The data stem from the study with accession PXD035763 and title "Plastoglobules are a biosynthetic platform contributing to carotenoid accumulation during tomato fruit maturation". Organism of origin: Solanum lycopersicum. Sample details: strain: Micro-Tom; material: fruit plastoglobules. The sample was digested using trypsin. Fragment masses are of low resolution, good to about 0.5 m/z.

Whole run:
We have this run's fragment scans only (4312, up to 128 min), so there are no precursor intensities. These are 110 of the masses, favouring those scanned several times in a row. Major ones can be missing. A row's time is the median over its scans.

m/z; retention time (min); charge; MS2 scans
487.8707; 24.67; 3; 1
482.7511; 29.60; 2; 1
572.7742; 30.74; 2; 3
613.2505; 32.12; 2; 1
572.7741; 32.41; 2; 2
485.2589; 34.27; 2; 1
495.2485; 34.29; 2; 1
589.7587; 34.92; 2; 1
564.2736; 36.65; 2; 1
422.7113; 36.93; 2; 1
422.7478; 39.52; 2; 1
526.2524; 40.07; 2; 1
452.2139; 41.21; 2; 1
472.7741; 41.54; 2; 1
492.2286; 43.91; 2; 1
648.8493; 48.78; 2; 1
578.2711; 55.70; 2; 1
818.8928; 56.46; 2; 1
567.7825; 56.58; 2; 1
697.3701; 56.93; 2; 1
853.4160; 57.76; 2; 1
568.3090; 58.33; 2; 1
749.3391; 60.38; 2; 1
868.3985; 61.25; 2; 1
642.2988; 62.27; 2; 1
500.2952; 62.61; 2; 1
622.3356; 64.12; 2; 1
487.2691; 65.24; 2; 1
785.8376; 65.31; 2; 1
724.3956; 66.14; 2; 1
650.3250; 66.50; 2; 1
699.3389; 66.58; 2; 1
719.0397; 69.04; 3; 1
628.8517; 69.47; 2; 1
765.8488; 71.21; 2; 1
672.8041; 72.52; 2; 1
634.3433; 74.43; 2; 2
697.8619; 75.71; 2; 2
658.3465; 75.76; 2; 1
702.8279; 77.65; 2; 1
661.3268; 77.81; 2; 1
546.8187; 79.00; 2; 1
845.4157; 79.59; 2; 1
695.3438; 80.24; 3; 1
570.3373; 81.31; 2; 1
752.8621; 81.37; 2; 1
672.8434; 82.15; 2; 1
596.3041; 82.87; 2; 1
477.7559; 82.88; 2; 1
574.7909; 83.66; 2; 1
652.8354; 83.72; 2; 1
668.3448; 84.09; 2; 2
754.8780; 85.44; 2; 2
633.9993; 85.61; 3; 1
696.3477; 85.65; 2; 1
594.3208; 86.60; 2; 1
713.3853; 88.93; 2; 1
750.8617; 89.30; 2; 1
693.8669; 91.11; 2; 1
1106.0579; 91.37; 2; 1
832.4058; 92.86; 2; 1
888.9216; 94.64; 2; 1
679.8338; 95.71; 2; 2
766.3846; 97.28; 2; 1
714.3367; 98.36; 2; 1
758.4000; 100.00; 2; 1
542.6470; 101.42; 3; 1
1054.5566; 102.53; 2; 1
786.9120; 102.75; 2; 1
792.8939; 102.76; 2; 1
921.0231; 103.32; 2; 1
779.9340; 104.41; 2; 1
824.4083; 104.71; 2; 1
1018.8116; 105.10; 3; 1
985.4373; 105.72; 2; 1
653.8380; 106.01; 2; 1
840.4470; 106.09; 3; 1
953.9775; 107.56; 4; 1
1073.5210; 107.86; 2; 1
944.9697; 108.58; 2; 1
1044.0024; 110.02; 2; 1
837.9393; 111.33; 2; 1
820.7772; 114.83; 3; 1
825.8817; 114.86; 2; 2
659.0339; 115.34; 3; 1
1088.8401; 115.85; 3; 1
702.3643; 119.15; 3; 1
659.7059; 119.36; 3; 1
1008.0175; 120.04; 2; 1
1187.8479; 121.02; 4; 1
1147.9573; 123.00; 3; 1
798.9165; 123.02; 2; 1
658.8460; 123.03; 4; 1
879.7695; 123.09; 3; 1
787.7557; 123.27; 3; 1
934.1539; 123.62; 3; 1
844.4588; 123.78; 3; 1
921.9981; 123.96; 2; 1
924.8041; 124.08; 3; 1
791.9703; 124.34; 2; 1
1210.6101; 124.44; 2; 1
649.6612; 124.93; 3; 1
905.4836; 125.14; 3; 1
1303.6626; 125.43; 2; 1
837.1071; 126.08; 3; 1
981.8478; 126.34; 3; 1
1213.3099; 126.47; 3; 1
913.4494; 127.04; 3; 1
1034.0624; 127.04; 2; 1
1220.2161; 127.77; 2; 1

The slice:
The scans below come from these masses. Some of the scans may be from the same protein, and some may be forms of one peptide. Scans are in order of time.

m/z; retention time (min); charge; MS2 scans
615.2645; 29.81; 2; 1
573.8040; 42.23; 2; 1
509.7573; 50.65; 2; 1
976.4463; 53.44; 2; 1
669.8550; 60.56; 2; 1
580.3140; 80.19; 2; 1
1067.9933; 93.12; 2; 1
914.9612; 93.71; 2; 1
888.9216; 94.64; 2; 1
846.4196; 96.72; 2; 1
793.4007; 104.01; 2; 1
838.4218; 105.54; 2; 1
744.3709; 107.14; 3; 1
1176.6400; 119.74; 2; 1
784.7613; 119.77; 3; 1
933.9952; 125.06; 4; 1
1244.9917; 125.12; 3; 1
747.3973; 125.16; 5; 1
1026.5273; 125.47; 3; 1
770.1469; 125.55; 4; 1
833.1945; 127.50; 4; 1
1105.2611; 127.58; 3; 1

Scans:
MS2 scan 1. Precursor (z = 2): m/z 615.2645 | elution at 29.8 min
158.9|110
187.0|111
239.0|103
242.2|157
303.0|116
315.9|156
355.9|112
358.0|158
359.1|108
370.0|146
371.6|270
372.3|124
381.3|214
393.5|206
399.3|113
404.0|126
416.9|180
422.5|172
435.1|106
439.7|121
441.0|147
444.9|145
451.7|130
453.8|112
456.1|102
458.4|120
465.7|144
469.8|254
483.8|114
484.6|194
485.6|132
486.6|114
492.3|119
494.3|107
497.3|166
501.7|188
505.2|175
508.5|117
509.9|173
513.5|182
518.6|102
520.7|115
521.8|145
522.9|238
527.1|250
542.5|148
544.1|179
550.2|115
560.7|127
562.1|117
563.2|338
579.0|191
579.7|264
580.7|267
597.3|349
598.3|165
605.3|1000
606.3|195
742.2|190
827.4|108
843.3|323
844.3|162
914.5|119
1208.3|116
Fragment assignments:
508.5	y4
605.3	y5 +P
742.2	y6 +H
371.6	y6(2+)
843.3	y7 +T
914.5	y8 +A
579.7	y10(2+) +DE
187.0	b2 +AD
597.3	a6
844.3	y7 M+1
Assignment: ADEATHPDSMR
Match probability: 99%
Source protein: RT-TIP (TIP3;2, K4BEV4)

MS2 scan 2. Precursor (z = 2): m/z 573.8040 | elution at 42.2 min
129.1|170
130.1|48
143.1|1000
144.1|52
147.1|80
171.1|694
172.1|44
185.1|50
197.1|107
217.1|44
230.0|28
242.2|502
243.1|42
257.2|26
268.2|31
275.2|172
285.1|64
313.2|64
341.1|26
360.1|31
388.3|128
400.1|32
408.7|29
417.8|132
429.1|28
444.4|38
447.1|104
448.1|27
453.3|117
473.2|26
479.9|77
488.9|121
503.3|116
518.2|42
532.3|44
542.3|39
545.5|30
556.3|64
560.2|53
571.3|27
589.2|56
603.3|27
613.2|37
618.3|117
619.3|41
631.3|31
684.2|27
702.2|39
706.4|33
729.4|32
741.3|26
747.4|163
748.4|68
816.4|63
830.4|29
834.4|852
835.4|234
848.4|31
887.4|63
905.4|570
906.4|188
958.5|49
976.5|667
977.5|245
Fragment assignments:
147.1	y1 +K
275.2	y2 +K
388.3	y3 +L
503.3	y4 +D
618.3	y5 +D
747.4	y6 +E
834.4	y7 +S
417.8	y7(2+)
905.4	y8 +A
453.3	y8(2+)
976.5	y9 +A
488.9	y9(2+)
171.1	b2 +GL
242.2	b3 +A
313.2	b4 +A
129.1	y1-H2O
257.2	y2-H2O
729.4	y6-H2O
816.4	y7-H2O
887.4	y8-H2O
958.5	y9-H2O
741.3	b8-H2O
143.1	a2
285.1	a4
619.3	y5 M+1
748.4	y6 M+1
835.4	y7 M+1
906.4	y8 M+1
977.5	y9 M+1
Assignment: GLAASEDDLKK
Match probability: 99%
Source protein: Harpin binding protein 1 (HrBP1, Q5QJB4)

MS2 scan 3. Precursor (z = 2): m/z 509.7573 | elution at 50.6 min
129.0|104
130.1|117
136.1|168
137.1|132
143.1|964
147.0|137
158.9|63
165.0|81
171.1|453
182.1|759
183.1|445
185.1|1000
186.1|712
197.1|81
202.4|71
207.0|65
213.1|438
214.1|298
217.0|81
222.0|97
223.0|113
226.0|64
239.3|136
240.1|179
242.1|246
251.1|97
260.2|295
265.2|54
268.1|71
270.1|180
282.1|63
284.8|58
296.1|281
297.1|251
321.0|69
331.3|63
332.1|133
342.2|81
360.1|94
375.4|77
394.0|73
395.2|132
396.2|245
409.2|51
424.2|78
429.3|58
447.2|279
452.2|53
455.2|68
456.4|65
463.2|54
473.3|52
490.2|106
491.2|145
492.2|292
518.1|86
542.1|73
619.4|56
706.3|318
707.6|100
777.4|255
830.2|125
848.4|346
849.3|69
Compared with scan 2, this peptide measures about 128.09 Da lighter. Recurring here: that scan's b2, b3 and y1. Shifted by that mass: that scan's y3 to 260.2 (y2 here), y5 to 490.2 (y4 here), y6 to 619.4 (y5 here), y7 to 706.3 (y6 here), y8 to 777.4 (y7 here).
Fragment assignments:
147.0	y1 +K
260.2	y2 +L
490.2	y4 +DD
619.4	y5 +E
706.3	y6 +S
777.4	y7 +A
848.4	y8 +A
171.1	b2 +GL
242.1	b3 +A
129.0	y1-H2O
130.1	y1-NH3
473.3	y4-NH3
143.1	a2
849.3	y8 M+1
Assignment: GLAASEDDLK
Match probability: 99%
Source protein: Harpin binding protein 1 (HrBP1, Q5QJB4)

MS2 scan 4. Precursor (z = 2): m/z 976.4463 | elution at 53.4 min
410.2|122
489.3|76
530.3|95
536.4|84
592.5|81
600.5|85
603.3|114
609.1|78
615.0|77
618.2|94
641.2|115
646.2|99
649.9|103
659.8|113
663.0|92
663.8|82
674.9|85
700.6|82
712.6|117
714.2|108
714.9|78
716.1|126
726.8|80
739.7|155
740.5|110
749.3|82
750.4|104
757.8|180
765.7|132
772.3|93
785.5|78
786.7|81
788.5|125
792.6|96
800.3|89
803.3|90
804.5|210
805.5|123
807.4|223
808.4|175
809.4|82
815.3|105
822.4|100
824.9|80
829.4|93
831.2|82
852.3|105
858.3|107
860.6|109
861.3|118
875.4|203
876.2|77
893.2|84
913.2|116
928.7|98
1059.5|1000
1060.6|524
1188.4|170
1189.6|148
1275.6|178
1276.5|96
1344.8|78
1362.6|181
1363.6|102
Fragment assignments:
489.3	y4
618.2	y5 +E
804.5	y7 +SV
875.4	y8 +A
1059.5	y10 +PS
530.3	y10(2+)
1188.4	y11 +E
1275.6	y12 +S
1362.6	y13 +S
893.2	b10
805.5	y7 M+1
1060.6	y10 M+1
1189.6	y11 M+1
1276.5	y12 M+1
1363.6	y13 M+1
Assignment: ATGGSSESSEPSASVELNSR
Match probability: 90%
Source protein: protein disulfide-isomerase (LOC101266349, A0A3Q7HDI6)

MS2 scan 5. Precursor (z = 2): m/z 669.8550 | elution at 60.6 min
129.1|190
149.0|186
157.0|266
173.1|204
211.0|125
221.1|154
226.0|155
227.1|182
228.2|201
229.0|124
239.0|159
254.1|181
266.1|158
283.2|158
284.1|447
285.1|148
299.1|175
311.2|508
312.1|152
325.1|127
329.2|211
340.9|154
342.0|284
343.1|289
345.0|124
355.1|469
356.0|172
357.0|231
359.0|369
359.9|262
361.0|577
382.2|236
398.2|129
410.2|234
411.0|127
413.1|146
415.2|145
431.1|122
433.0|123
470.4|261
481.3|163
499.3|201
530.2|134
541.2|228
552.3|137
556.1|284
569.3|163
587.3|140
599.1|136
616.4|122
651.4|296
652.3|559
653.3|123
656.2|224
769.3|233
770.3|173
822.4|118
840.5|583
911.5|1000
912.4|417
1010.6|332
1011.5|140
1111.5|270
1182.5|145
Fragment assignments:
284.1	y2 +HK
355.1	y3 +A
541.2	y5 +AD
656.2	y6 +D
769.3	y7 +L
840.5	y8 +A
911.5	y9 +A
1010.6	y10 +V
1111.5	y11 +T
1182.5	y12 +A
157.0	b2 +GV
228.2	b3 +A
329.2	b4 +T
499.3	b6 +VA
266.1	y2-H2O
311.2	b4-H2O
410.2	b5-H2O
481.3	b6-H2O
552.3	b7-H2O
129.1	a2 or y1-H2O
912.4	y9 M+1
1011.5	y10 M+1
Assignment: GVATVAALDADAHK
Match probability: 99%
Source protein: protein disulfide-isomerase (LOC101266349, A0A3Q7HDI6)

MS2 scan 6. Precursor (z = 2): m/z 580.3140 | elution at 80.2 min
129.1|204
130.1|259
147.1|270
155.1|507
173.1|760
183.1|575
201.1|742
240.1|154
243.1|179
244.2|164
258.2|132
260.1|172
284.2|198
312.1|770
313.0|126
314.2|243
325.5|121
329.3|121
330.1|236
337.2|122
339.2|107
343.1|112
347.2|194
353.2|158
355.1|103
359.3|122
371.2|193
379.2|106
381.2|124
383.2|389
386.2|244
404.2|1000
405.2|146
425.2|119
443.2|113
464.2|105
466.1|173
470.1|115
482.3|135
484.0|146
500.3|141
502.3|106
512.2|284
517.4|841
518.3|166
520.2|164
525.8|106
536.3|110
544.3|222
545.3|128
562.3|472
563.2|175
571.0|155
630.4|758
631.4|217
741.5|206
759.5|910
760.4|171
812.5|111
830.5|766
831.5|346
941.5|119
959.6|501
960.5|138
Fragment assignments:
147.1	y1 +K
260.1	y2 +L
347.2	y3 +S
404.2	y4 +G
517.4	y5 +I
630.4	y6 +L
759.5	y7 +E
830.5	y8 +A
959.6	y9 +E
201.1	b2 +EA
330.1	b3 +E
129.1	y1-H2O
130.1	y1-NH3
386.2	y4-H2O
500.3	y5-NH3
741.5	y7-H2O
812.5	y8-H2O
941.5	y9-H2O
183.1	b2-H2O
312.1	b3-H2O
383.2	b4-H2O
512.2	b5-H2O
173.1	a2
405.2	y4 M+1
518.3	y5 M+1
631.4	y6 M+1
760.4	y7 M+1
831.5	y8 M+1
960.5	y9 M+1
Assignment: EAEAELIGSLK
Match probability: 99%
Source protein: Harpin binding protein 1 (HrBP1, Q5QJB4)

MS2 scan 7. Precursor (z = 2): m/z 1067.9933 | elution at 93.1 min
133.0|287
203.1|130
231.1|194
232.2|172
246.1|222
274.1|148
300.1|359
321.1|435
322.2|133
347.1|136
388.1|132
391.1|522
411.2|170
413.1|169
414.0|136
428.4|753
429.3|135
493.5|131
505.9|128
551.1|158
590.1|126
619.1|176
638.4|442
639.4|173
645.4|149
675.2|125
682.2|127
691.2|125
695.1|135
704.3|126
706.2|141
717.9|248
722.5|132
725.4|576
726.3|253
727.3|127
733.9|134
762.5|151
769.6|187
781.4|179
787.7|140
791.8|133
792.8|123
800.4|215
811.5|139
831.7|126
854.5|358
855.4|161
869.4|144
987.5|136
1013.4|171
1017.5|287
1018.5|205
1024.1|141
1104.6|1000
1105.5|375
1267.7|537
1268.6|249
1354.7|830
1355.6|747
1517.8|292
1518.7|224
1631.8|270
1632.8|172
Fragment assignments:
232.2	y2 +GR
428.4	y4 +PV
638.4	y6 +PL
725.4	y7 +S
854.5	y8 +E
1104.6	y10 +SY
1267.7	y11 +Y
1354.7	y12 +S
1517.8	y13 +Y
1631.8	y14 +N
231.1	b2 +TE
391.1	b3 +C[Carbamidomethyl]
781.4	b6 +INY
411.2	y4-NH3
1013.4	b8-H2O
203.1	a2
1017.5	y9 or y17(2+)
429.3	y4 M+1
639.4	y6 M+1
726.3	y7 M+1
855.4	y8 M+1
1105.5	y10 M+1
1268.6	y11 M+1
1355.6	y12 M+1
1518.7	y13 M+1
1632.8	y14 M+1
Assignment: TEC[Carbamidomethyl]INYSYSYESPLPVGR
Match probability: 99%
Source protein: Proteasome subunit alpha type (LOC101266633, A0A3Q7GA27)

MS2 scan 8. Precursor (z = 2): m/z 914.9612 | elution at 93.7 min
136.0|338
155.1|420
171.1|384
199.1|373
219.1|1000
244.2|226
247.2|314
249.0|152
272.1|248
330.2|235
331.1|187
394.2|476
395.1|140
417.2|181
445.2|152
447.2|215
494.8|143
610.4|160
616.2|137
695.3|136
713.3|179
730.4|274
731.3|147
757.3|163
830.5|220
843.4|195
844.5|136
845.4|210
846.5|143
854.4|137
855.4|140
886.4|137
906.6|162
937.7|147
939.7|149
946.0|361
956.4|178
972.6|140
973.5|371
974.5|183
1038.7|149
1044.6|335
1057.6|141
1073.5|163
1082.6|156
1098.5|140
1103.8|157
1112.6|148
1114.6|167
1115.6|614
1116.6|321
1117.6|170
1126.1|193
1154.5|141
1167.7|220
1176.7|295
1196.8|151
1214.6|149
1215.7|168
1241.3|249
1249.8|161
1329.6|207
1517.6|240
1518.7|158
Fragment assignments:
447.2	y4
610.4	y5 +Y
757.3	y6 +F
886.4	y7 +E
973.5	y8 +S
1044.6	y9 +A
1115.6	y10 +A
1214.6	y11 +V
1329.6	y12 +D
1517.6	y14 +GM
199.1	b2 +VV
956.4	y8-NH3
1098.5	y10-NH3
171.1	a2
136.0	imm(Y)
974.5	y8 M+1
1116.6	y10 M+1
1518.7	y14 M+1
Assignment: VVIGMDVAASEFYGKDK
Match probability: 99%
Source protein: Enolase (PGH1, P26300)

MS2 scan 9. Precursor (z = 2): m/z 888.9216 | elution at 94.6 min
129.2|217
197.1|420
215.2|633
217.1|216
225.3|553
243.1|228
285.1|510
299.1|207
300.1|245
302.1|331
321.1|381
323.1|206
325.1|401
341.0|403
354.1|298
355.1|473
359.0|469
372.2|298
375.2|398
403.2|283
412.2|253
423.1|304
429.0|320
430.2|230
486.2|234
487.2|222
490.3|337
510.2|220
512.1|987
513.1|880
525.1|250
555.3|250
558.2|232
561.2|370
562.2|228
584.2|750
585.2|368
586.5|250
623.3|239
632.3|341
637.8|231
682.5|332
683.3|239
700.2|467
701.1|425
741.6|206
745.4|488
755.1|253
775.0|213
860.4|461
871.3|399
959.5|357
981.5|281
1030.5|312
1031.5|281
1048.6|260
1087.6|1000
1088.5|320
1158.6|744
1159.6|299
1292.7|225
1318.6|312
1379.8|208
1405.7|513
Fragment assignments:
375.2	y3 +LDK
490.3	y4 +D
561.2	y5 +A
632.3	y6 +A
745.4	y7 +L
860.4	y8 +D
959.5	y9 +V
1030.5	y10 +A
1087.6	y11 +G
1158.6	y12 +A
1318.6	y13 +C[Carbamidomethyl]
1405.7	y14 +S
243.1	b2 +EL
372.2	b3 +E
129.2	y1-H2O
354.1	b3-H2O
215.2	a2
1088.5	y11 M+1
1159.6	y12 M+1
Assignment: ELESC[Carbamidomethyl]AGAVDLAADLDK
Match probability: 99%
Source protein: Harpin binding protein 1 (HrBP1, Q5QJB4)

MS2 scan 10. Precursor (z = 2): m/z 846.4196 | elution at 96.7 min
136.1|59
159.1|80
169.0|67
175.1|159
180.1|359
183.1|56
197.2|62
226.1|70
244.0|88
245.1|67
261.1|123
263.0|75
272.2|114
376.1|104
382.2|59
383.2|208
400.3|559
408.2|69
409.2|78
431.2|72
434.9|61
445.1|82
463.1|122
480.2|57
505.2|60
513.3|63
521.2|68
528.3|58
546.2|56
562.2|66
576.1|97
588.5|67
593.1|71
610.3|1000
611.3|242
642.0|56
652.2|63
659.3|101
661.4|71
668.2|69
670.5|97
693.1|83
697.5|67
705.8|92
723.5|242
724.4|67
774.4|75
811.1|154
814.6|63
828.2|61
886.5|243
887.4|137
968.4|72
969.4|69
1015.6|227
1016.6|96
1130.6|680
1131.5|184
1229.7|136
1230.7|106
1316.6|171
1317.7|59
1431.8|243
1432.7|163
Fragment assignments:
175.1	y1 +R
400.3	y3 +PQ
513.3	y4 +I
610.3	y5 +P
723.5	y6 +I
886.5	y7 +Y
1015.6	y8 +E
1130.6	y9 +D
1229.7	y10 +V
1316.6	y11 +S
1431.8	y12 +D
261.1	b2 +LM[Oxidation]
376.1	b3 +D
463.1	b4 +S
562.2	b5 +V
969.4	b8 +DEY
382.2	y3-H2O
383.2	y3-NH3
445.1	b4-H2O
659.3	b6-H2O
136.1	imm(Y)
611.3	y5 M+1
724.4	y6 M+1
887.4	y7 M+1
1016.6	y8 M+1
1131.5	y9 M+1
1230.7	y10 M+1
1317.7	y11 M+1
1432.7	y12 M+1
Assignment: LM[Oxidation]DSVDEYIPIPQR
Match probability: 99%
Source protein: Tr-type G domain-containing protein (A0A3Q7GYB4)

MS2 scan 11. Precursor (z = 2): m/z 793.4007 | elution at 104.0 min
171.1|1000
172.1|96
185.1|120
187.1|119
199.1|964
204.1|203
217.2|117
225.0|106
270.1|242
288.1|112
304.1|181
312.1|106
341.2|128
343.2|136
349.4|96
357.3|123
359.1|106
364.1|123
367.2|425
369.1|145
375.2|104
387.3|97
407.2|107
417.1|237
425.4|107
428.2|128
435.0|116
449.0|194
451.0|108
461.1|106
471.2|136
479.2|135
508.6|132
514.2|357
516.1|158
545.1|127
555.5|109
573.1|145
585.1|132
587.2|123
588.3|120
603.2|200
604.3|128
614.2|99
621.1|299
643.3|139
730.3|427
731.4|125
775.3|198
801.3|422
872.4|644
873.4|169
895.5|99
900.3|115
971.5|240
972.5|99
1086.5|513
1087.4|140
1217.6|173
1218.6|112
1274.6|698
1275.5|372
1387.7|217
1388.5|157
Relative to scan 8, the neutral mass is about 243.12 Da lighter. The peaks in common include that scan's b2. Shifted by that mass: scan 8's y4 to 204.1 (y2 here), y5 to 367.2 (y3 here), y6 to 514.2 (y4 here), y7 to 643.3 (y5 here), y8 to 730.3 (y6 here).
Fragment assignments:
204.1	y2 +GK
367.2	y3 +Y
514.2	y4 +F
643.3	y5 +E
730.3	y6 +S
801.3	y7 +A
872.4	y8 +A
971.5	y9 +V
1086.5	y10 +D
1217.6	y11 +M
1274.6	y12 +G
1387.7	y13 +I
199.1	b2 +VV
312.1	b3 +I
369.1	b4 +G
187.1	y2-NH3
171.1	a2
341.2	a4
731.4	y6 M+1
873.4	y8 M+1
972.5	y9 M+1
1087.4	y10 M+1
1218.6	y11 M+1
1275.5	y12 M+1
1388.5	y13 M+1
Assignment: VVIGMDVAASEFYGK
Match probability: 99%
Source protein: Enolase (PGH1, P26300)

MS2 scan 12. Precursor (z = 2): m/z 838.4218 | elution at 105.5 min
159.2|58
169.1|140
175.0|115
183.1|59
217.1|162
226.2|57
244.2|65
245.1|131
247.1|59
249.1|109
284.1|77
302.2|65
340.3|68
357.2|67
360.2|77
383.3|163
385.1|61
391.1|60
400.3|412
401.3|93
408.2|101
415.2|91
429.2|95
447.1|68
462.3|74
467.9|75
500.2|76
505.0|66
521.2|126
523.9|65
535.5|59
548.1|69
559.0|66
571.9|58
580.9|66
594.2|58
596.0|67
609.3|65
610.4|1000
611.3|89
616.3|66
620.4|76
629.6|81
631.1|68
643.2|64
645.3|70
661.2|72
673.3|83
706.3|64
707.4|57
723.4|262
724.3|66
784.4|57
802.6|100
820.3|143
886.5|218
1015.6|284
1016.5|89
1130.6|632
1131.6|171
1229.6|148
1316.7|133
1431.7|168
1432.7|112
Relative to scan 10, this peptide measures about 16.00 Da lighter. Shared peaks include scan 10's y5, y6, y7, y8, y9, y10, y11 and y12. Shifted by that mass: scan 10's b2 to 245.1, b3 to 360.2, b4 to 447.1.
Fragment assignments:
175.0	y1 +R
400.3	y3 +PQ
610.4	y5 +PI
723.4	y6 +I
886.5	y7 +Y
1015.6	y8 +E
1130.6	y9 +D
1229.6	y10 +V
1316.7	y11 +S
1431.7	y12 +D
245.1	b2 +LM
360.2	b3 +D
447.1	b4 +S
661.2	b6 +VD
383.3	y3-NH3
429.2	b4-H2O
643.2	b6-H2O
217.1	a2
401.3	y3 M+1
611.3	y5 M+1
724.3	y6 M+1
1016.5	y8 M+1
1131.6	y9 M+1
1432.7	y12 M+1
Assignment: LMDSVDEYIPIPQR
Match probability: 99%
Source protein: Tr-type G domain-containing protein (A0A3Q7GYB4)

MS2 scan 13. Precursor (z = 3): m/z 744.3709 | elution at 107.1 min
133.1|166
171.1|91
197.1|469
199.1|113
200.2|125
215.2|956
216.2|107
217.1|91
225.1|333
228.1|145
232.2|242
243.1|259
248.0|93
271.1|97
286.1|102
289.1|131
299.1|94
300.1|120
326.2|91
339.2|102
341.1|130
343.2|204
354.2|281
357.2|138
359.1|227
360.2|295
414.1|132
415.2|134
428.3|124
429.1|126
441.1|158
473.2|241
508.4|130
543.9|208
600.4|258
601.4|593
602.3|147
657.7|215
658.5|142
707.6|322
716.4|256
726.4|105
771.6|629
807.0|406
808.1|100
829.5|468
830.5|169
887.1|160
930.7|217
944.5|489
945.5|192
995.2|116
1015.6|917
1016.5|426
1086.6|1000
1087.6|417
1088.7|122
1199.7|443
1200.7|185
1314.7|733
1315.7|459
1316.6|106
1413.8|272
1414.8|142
Relative to scan 9, this peptide measures about 454.26 Da heavier. Recurring here: scan 9's b2. Moved by the same mass: scan 9's y3 to 829.5 (y7 here), y4 to 944.5 (y8 here), y5 to 1015.6 (y9 here), y6 to 1086.6 (y10 here), y7 to 1199.7 (y11 here).
Fragment assignments:
232.2	y2 +GR
360.2	y3 +Q
473.2	y4 +L
601.4	y5 +K
716.4	y6 +D
829.5	y7 +L
415.2	y7(2+)
944.5	y8 +D
1015.6	y9 +A
1086.6	y10 +A
543.9	y10(2+)
1199.7	y11 +L
600.4	y11(2+)
1314.7	y12 +D
1413.8	y13 +V
707.6	y13(2+)
771.6	y15(2+) +GA
807.0	y16(2+) +A
887.1	y17(2+) +C[Carbamidomethyl]
930.7	y18(2+) +S
995.2	y19(2+) +E
243.1	b2 +EL
343.2	y3-NH3
225.1	b2-H2O
354.2	b3-H2O
441.1	b4-H2O
215.2	a2
657.7	y12(2+) or y19-H2O(3+)
602.3	y5 M+1
830.5	y7 M+1
945.5	y8 M+1
1016.5	y9 M+1
1087.6	y10 M+1
1200.7	y11 M+1
1315.7	y12 M+1
1414.8	y13 M+1
Assignment: ELESC[Carbamidomethyl]AGAVDLAADLDKLQGR
Match probability: 99%
Source protein: Harpin binding protein 1 (HrBP1, Q5QJB4)

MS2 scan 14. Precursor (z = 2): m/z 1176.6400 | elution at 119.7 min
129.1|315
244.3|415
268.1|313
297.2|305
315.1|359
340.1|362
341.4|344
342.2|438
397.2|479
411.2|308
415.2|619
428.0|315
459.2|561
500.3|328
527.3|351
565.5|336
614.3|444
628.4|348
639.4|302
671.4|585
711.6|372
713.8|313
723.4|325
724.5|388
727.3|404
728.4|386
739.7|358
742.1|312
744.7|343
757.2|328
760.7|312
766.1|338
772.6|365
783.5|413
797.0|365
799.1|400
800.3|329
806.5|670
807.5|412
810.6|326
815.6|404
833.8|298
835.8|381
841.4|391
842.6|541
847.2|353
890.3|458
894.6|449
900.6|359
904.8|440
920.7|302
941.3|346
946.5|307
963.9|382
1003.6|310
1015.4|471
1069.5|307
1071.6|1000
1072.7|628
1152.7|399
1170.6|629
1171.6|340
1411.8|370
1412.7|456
Fragment assignments:
244.3	y2 +PK
459.2	y4 +TN
671.4	y6 +LV
1071.6	y10
1170.6	y11 +V
1411.8	y13 +QI
415.2	b4
842.6	b8
1069.5	b10 +VQ
129.1	y1-H2O
268.1	b3-H2O
397.2	b4-H2O
1072.7	y10 M+1
1171.6	y11 M+1
Assignment: LTAEIGEQVQIVGDDLLVTNPK
Match probability: 90%
Source protein: Enolase (PGH1, P26300)

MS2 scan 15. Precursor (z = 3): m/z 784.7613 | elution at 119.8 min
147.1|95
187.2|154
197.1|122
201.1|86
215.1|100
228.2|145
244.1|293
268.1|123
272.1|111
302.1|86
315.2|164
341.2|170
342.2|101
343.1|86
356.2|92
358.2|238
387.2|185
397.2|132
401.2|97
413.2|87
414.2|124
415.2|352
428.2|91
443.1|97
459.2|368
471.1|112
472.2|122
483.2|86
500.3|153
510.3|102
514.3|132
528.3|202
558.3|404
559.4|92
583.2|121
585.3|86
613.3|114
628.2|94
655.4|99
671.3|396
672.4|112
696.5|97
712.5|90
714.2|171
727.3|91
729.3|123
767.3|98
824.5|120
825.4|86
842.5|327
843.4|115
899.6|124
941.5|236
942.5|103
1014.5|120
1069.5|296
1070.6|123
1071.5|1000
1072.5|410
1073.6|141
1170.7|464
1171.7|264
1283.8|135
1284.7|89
Same neutral mass as scan 14, in a different charge state and at about the same time. The peaks in common include that scan's b4, b8, b10, y2, y4, y6, y10 and y11.
Fragment assignments:
147.1	y1 +K
244.1	y2 +P
358.2	y3 +N
459.2	y4 +T
558.3	y5 +V
671.3	y6 +L
899.6	y8 +DL
1014.5	y9 +D
1071.5	y10 +G
1170.7	y11 +V
1283.8	y12 +I
215.1	b2 +LT
415.2	b4 +AE
528.3	b5 +I
585.3	b6 +G
714.2	b7 +E
842.5	b8 +Q
941.5	b9 +V
1069.5	b10 +Q
727.3	b14(2+)
197.1	b2-H2O
268.1	b3-H2O
397.2	b4-H2O
510.3	b5-H2O
824.5	b8-H2O
187.2	a2
387.2	a4
500.3	a5
559.4	y5 M+1
672.4	y6 M+1
843.4	b8 M+1
942.5	b9 M+1
1070.6	b10 M+1
1072.5	y10 M+1
1171.7	y11 M+1
1284.7	y12 M+1
Assignment: LTAEIGEQVQIVGDDLLVTNPK
Match probability: 99%
Source protein: Enolase (PGH1, P26300)

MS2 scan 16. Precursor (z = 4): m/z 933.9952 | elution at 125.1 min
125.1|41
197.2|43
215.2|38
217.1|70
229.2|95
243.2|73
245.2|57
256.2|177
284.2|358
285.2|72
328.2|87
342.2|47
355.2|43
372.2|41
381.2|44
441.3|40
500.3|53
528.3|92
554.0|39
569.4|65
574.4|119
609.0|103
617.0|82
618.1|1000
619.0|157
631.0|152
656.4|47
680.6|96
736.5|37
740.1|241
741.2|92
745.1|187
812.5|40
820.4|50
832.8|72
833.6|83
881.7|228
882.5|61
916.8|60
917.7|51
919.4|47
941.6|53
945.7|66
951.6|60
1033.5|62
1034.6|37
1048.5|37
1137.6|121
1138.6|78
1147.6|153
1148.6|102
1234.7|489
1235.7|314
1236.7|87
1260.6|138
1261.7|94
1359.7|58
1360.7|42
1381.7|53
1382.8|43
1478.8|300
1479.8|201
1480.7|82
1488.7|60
Fragment assignments:
284.2	y2 +HK
355.2	y3 +A
812.5	y8
941.6	y9 +E
1137.6	y11 +PV
1234.7	y12 +P
618.1	y12(2+)
1381.7	y13 +F
1478.8	y14 +P
740.1	y14(2+)
881.7	y16(2+) +PW
945.7	y18(2+) +GA
229.2	b2 +ID
328.2	b3 +V
441.3	b4 +L
528.3	b5 +S
656.4	b6 +K
1033.5	b9 +DFD
1147.6	b10 +N
574.4	b10(2+)
1260.6	b11 +I
1359.7	b12 +V
680.6	b12(2+)
1488.7	b13 +E
745.1	b13(2+)
500.3	a5
631.0	b11(2+) or y18(3+)
1034.6	b9 M+1
1138.6	y11 M+1
1148.6	b10 M+1
1235.7	y12 M+1
1261.7	b11 M+1
1360.7	b12 M+1
1382.8	y13 M+1
1479.8	y14 M+1
Assignment: IDVLSKDFDNIVELELGAPWPFPPVEATATLAHK
Match probability: 99%
Source protein: Harpin binding protein 1 (HrBP1, Q5QJB4)

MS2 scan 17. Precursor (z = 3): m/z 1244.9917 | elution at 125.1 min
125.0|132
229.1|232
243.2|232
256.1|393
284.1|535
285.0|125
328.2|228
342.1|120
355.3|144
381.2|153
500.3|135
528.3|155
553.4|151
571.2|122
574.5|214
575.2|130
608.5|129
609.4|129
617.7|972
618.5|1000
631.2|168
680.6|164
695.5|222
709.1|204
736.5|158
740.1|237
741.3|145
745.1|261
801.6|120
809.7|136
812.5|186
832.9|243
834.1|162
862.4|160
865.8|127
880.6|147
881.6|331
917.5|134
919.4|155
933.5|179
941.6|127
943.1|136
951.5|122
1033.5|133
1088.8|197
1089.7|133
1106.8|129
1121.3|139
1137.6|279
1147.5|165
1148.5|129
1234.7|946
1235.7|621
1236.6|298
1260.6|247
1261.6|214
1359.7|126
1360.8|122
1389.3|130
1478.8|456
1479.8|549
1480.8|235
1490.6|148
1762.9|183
The same neutral mass as scan 16, in a different charge state and at about the same time. The peaks in common include scan 16's y8, y9, y11, y12, y12(2+), y14, y14(2+) and y16(2+).
Fragment assignments:
284.1	y2 +HK
355.3	y3 +A
812.5	y8
941.6	y9 +E
1137.6	y11 +PV
1234.7	y12 +P
617.7	y12(2+)
1478.8	y14 +PF
740.1	y14(2+)
832.9	y15(2+) +W
881.6	y16(2+) +P
229.1	b2 +ID
328.2	b3 +V
528.3	b5 +LS
1033.5	b9
1147.5	b10 +N
574.5	b10(2+)
1260.6	b11 +I
1359.7	b12 +V
680.6	b12(2+)
745.1	b13(2+) +E
801.6	b14(2+) +L
951.5	b17(2+) +ELG
500.3	a5
1148.5	b10 M+1
1235.7	y12 M+1
1261.6	b11 M+1
1360.8	b12 M+1
Assignment: IDVLSKDFDNIVELELGAPWPFPPVEATATLAHK
Match probability: 99%
Source protein: Harpin binding protein 1 (HrBP1, Q5QJB4)

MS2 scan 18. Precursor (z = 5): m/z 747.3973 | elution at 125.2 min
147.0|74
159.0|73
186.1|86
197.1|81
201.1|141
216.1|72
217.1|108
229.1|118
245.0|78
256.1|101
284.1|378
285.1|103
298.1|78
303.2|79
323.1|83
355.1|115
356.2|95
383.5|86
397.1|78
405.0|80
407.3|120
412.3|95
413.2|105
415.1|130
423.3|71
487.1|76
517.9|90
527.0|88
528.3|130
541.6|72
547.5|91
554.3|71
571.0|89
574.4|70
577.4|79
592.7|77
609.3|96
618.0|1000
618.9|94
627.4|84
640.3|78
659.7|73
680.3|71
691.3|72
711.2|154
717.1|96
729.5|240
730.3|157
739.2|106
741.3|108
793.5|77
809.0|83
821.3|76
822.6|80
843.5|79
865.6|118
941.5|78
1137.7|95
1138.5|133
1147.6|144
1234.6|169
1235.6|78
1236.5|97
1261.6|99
The same neutral mass as scan 16, at another charge and at about the same time. Recurring here: scan 16's b10(2+), b12(2+), y2, y3, y9, y11, y12 and y12(2+).
Fragment assignments:
147.0	y1 +K
284.1	y2 +H
355.1	y3 +A
640.3	y6 +ATL
741.3	y7 +T
941.5	y9 +EA
1137.7	y11 +PV
1234.6	y12 +P
618.0	y12(2+)
691.3	y13(2+) +F
229.1	b2 +ID
528.3	b5 +VLS
1147.6	b10
574.4	b10(2+)
680.3	b12(2+) +IV
423.3	b4-H2O
201.1	a2
413.2	a4
159.0	imm(W)
1235.6	y12 M+1
Assignment: IDVLSKDFDNIVELELGAPWPFPPVEATATLAHK
Match probability: 90%
Source protein: Harpin binding protein 1 (HrBP1, Q5QJB4)

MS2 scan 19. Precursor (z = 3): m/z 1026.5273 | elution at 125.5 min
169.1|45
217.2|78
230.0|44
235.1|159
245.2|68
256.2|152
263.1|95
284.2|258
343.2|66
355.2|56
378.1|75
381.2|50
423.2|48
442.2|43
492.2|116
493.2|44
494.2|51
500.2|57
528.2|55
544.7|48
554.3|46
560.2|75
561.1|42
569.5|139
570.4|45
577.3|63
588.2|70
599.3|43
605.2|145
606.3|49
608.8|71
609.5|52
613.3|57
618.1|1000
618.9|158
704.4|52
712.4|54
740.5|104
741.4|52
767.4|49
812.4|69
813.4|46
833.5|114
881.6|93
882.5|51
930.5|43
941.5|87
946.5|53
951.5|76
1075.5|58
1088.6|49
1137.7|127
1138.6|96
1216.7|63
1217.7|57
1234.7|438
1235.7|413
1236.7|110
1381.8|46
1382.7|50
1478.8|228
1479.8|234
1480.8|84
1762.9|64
Compared with scan 18, the neutral mass is about 655.39 Da lighter. Recurring here: scan 18's y2, y3, y9, y11, y12 and y12(2+). Shifted by that mass: scan 18's b10 to 492.2 (b4 here).
Fragment assignments:
284.2	y2 +HK
355.2	y3 +A
812.4	y8
941.5	y9 +E
1137.7	y11 +PV
1234.7	y12 +P
618.1	y12(2+)
1381.8	y13 +F
1478.8	y14 +P
881.6	y16(2+) +PW
263.1	b2 +DF
378.1	b3 +D
492.2	b4 +N
605.2	b5 +I
704.4	b6 +V
946.5	b8 +EL
1075.5	b9 +E
1216.7	y12-H2O
245.2	b2-H2O
235.1	a2
577.3	a5
569.5	y5 or y11(2+)
493.2	b4 M+1
606.3	b5 M+1
813.4	y8 M+1
1138.6	y11 M+1
1217.7	y12-H2O M+1
1235.7	y12 M+1
1479.8	y14 M+1
Assignment: DFDNIVELELGAPWPFPPVEATATLAHK
Match probability: 99%
Source protein: Harpin binding protein 1 (HrBP1, Q5QJB4)

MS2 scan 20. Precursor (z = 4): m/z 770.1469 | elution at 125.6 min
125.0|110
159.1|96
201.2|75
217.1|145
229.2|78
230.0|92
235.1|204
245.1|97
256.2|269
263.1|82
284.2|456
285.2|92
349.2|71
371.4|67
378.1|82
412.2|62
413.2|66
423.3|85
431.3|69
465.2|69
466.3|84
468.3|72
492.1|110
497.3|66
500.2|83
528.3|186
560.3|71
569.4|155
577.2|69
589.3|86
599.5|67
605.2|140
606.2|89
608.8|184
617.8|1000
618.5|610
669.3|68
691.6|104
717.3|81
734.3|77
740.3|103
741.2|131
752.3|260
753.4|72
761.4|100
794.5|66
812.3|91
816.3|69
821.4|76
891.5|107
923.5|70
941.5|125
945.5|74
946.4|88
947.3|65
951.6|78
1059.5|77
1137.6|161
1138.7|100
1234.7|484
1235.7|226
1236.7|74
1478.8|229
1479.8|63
Same neutral mass as scan 19, in a different charge state and at about the same time. Recurring here: scan 19's b8, y2, y8, y9, y11, y12, y12(2+) and y14.
Fragment assignments:
284.2	y2 +HK
468.3	y4 +LA
371.4	y7(2+) +TAT
812.3	y8 +A
941.5	y9 +E
1137.6	y11 +PV
1234.7	y12 +P
617.8	y12(2+)
691.6	y13(2+) +F
1478.8	y14 +P
740.3	y14(2+)
945.5	y18(2+)
263.1	b2 +DF
378.1	b3 +D
492.1	b4 +N
605.2	b5 +I
946.4	b8 +VEL
794.5	y8-H2O
923.5	y9-H2O
245.1	b2-H2O
816.3	b7-NH3
235.1	a2
577.2	a5
569.4	y5 or y11(2+)
159.1	imm(W)
947.3	b8 M+1
1138.7	y11 M+1
1235.7	y12 M+1
1479.8	y14 M+1
Assignment: DFDNIVELELGAPWPFPPVEATATLAHK
Match probability: 99%
Source protein: Harpin binding protein 1 (HrBP1, Q5QJB4)

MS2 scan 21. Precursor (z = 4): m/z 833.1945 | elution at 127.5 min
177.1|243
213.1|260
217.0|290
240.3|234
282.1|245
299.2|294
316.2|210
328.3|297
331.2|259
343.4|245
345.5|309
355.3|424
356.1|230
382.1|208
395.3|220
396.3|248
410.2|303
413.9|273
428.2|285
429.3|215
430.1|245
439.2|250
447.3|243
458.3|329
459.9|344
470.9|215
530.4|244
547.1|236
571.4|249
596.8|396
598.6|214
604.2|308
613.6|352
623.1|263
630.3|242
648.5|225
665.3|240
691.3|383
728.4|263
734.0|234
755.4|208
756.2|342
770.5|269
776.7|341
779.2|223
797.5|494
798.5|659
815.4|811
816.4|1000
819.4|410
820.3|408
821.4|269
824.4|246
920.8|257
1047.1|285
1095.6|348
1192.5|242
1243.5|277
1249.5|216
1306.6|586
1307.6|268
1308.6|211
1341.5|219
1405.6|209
Fragment assignments:
604.2	y5
691.3	y6 +S
819.4	y8 +GA
410.2	y8(2+)
1192.5	y11 +PFE
596.8	y11(2+)
1249.5	y12 +G
1306.6	y13 +G
1405.6	y14 +V
630.3	b7
439.2	y4-H2O
428.2	b5-H2O
1095.6	b12 or y10
1307.6	y13 M+1
Assignment: GSLSTIAPLAIAFILGANTLVGGPFEGASM[Oxidation]NPAR
Match probability: 90%
Source protein: RT-TIP (TIP3;2, K4BEV4)

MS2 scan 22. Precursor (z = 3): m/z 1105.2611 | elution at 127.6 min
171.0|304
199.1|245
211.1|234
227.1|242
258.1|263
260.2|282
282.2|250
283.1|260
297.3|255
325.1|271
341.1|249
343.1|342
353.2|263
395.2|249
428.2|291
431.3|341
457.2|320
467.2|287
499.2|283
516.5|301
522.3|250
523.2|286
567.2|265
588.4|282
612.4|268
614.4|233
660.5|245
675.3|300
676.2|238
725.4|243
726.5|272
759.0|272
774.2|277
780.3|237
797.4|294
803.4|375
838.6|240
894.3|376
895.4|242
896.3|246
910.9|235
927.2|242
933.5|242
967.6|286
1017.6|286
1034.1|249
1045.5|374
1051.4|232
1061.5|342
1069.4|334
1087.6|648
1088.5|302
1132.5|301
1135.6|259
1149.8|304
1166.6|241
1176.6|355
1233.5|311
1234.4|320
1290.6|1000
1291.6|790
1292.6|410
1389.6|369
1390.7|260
Relative to scan 21, the neutral mass is about 15.99 Da lighter. Shifted by that mass: that scan's y6 to 675.3, y8 to 803.4, y11 to 1176.6, y12 to 1233.5, y13 to 1290.6.
Fragment assignments:
343.1	y3 +PAR
457.2	y4 +N
675.3	y6 +SM
803.4	y8 +GA
1176.6	y11 +PFE
1233.5	y12 +G
1290.6	y13 +G
1389.6	y14 +V
258.1	b3 +GSL
1069.4	b23(2+)
325.1	y3-H2O
1061.5	y10-H2O
428.2	b5-H2O
612.4	b7-H2O
1291.6	y13 M+1
1390.7	y14 M+1
Assignment: GSLSTIAPLAIAFILGANTLVGGPFEGASMNPAR
Match probability: 90%
Source protein: RT-TIP (TIP3;2, K4BEV4)

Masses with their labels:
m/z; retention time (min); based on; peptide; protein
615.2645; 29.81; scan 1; ADEATHPDSMR; TIP3;2
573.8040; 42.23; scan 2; GLAASEDDLKK; HrBP1
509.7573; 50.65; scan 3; GLAASEDDLK; HrBP1
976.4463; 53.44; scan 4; ATGGSSESSEPSASVELNSR; protein disulfide-isomerase (A0A3Q7HDI6)
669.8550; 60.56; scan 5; GVATVAALDADAHK; protein disulfide-isomerase (A0A3Q7HDI6)
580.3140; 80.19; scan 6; EAEAELIGSLK; HrBP1
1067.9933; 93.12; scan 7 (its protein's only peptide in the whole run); TEC[Carbamidomethyl]INYSYSYESPLPVGR; Proteasome subunit alpha type (A0A3Q7GA27) (rests on one peptide)
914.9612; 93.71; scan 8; VVIGMDVAASEFYGKDK; PGH1
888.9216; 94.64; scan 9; ELESC[Carbamidomethyl]AGAVDLAADLDK; HrBP1
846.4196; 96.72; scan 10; LM[Oxidation]DSVDEYIPIPQR; Tr-type G domain-containing protein (A0A3Q7GYB4)
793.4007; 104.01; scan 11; VVIGMDVAASEFYGK; PGH1
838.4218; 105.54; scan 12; LMDSVDEYIPIPQR; Tr-type G domain-containing protein (A0A3Q7GYB4)
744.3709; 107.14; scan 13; ELESC[Carbamidomethyl]AGAVDLAADLDKLQGR; HrBP1
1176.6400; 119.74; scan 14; LTAEIGEQVQIVGDDLLVTNPK; PGH1
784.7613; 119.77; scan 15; LTAEIGEQVQIVGDDLLVTNPK; PGH1
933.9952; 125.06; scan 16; IDVLSKDFDNIVELELGAPWPFPPVEATATLAHK; HrBP1
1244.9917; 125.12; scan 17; IDVLSKDFDNIVELELGAPWPFPPVEATATLAHK; HrBP1
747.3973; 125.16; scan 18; IDVLSKDFDNIVELELGAPWPFPPVEATATLAHK; HrBP1
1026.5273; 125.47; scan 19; DFDNIVELELGAPWPFPPVEATATLAHK; HrBP1
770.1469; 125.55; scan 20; DFDNIVELELGAPWPFPPVEATATLAHK; HrBP1
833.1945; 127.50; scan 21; GSLSTIAPLAIAFILGANTLVGGPFEGASM[Oxidation]NPAR; TIP3;2
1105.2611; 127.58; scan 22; GSLSTIAPLAIAFILGANTLVGGPFEGASMNPAR; TIP3;2

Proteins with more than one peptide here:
- Scans 1, 21 and 22: 2 peptides of RT-TIP (TIP3;2, K4BEV4). These scans cover residues 13-23 and 171-204 of its 260 residues.
- Scans 2, 3, 6, 9, 13, 16, 17, 18, 19 and 20: 7 peptides of Harpin binding protein 1 (HrBP1, Q5QJB4). These scans cover residues 70-80, 93-103, 110-130 and 168-201 of its 276 residues.
- Scans 4 and 5: 2 peptides of protein disulfide-isomerase (LOC101266349, A0A3Q7HDI6). These scans cover residues 77-90 and 145-164 of its 432 residues.
- Scans 8, 11, 14 and 15: 3 peptides of Enolase (PGH1, P26300). These scans cover residues 245-261 and 314-335 of its 444 residues.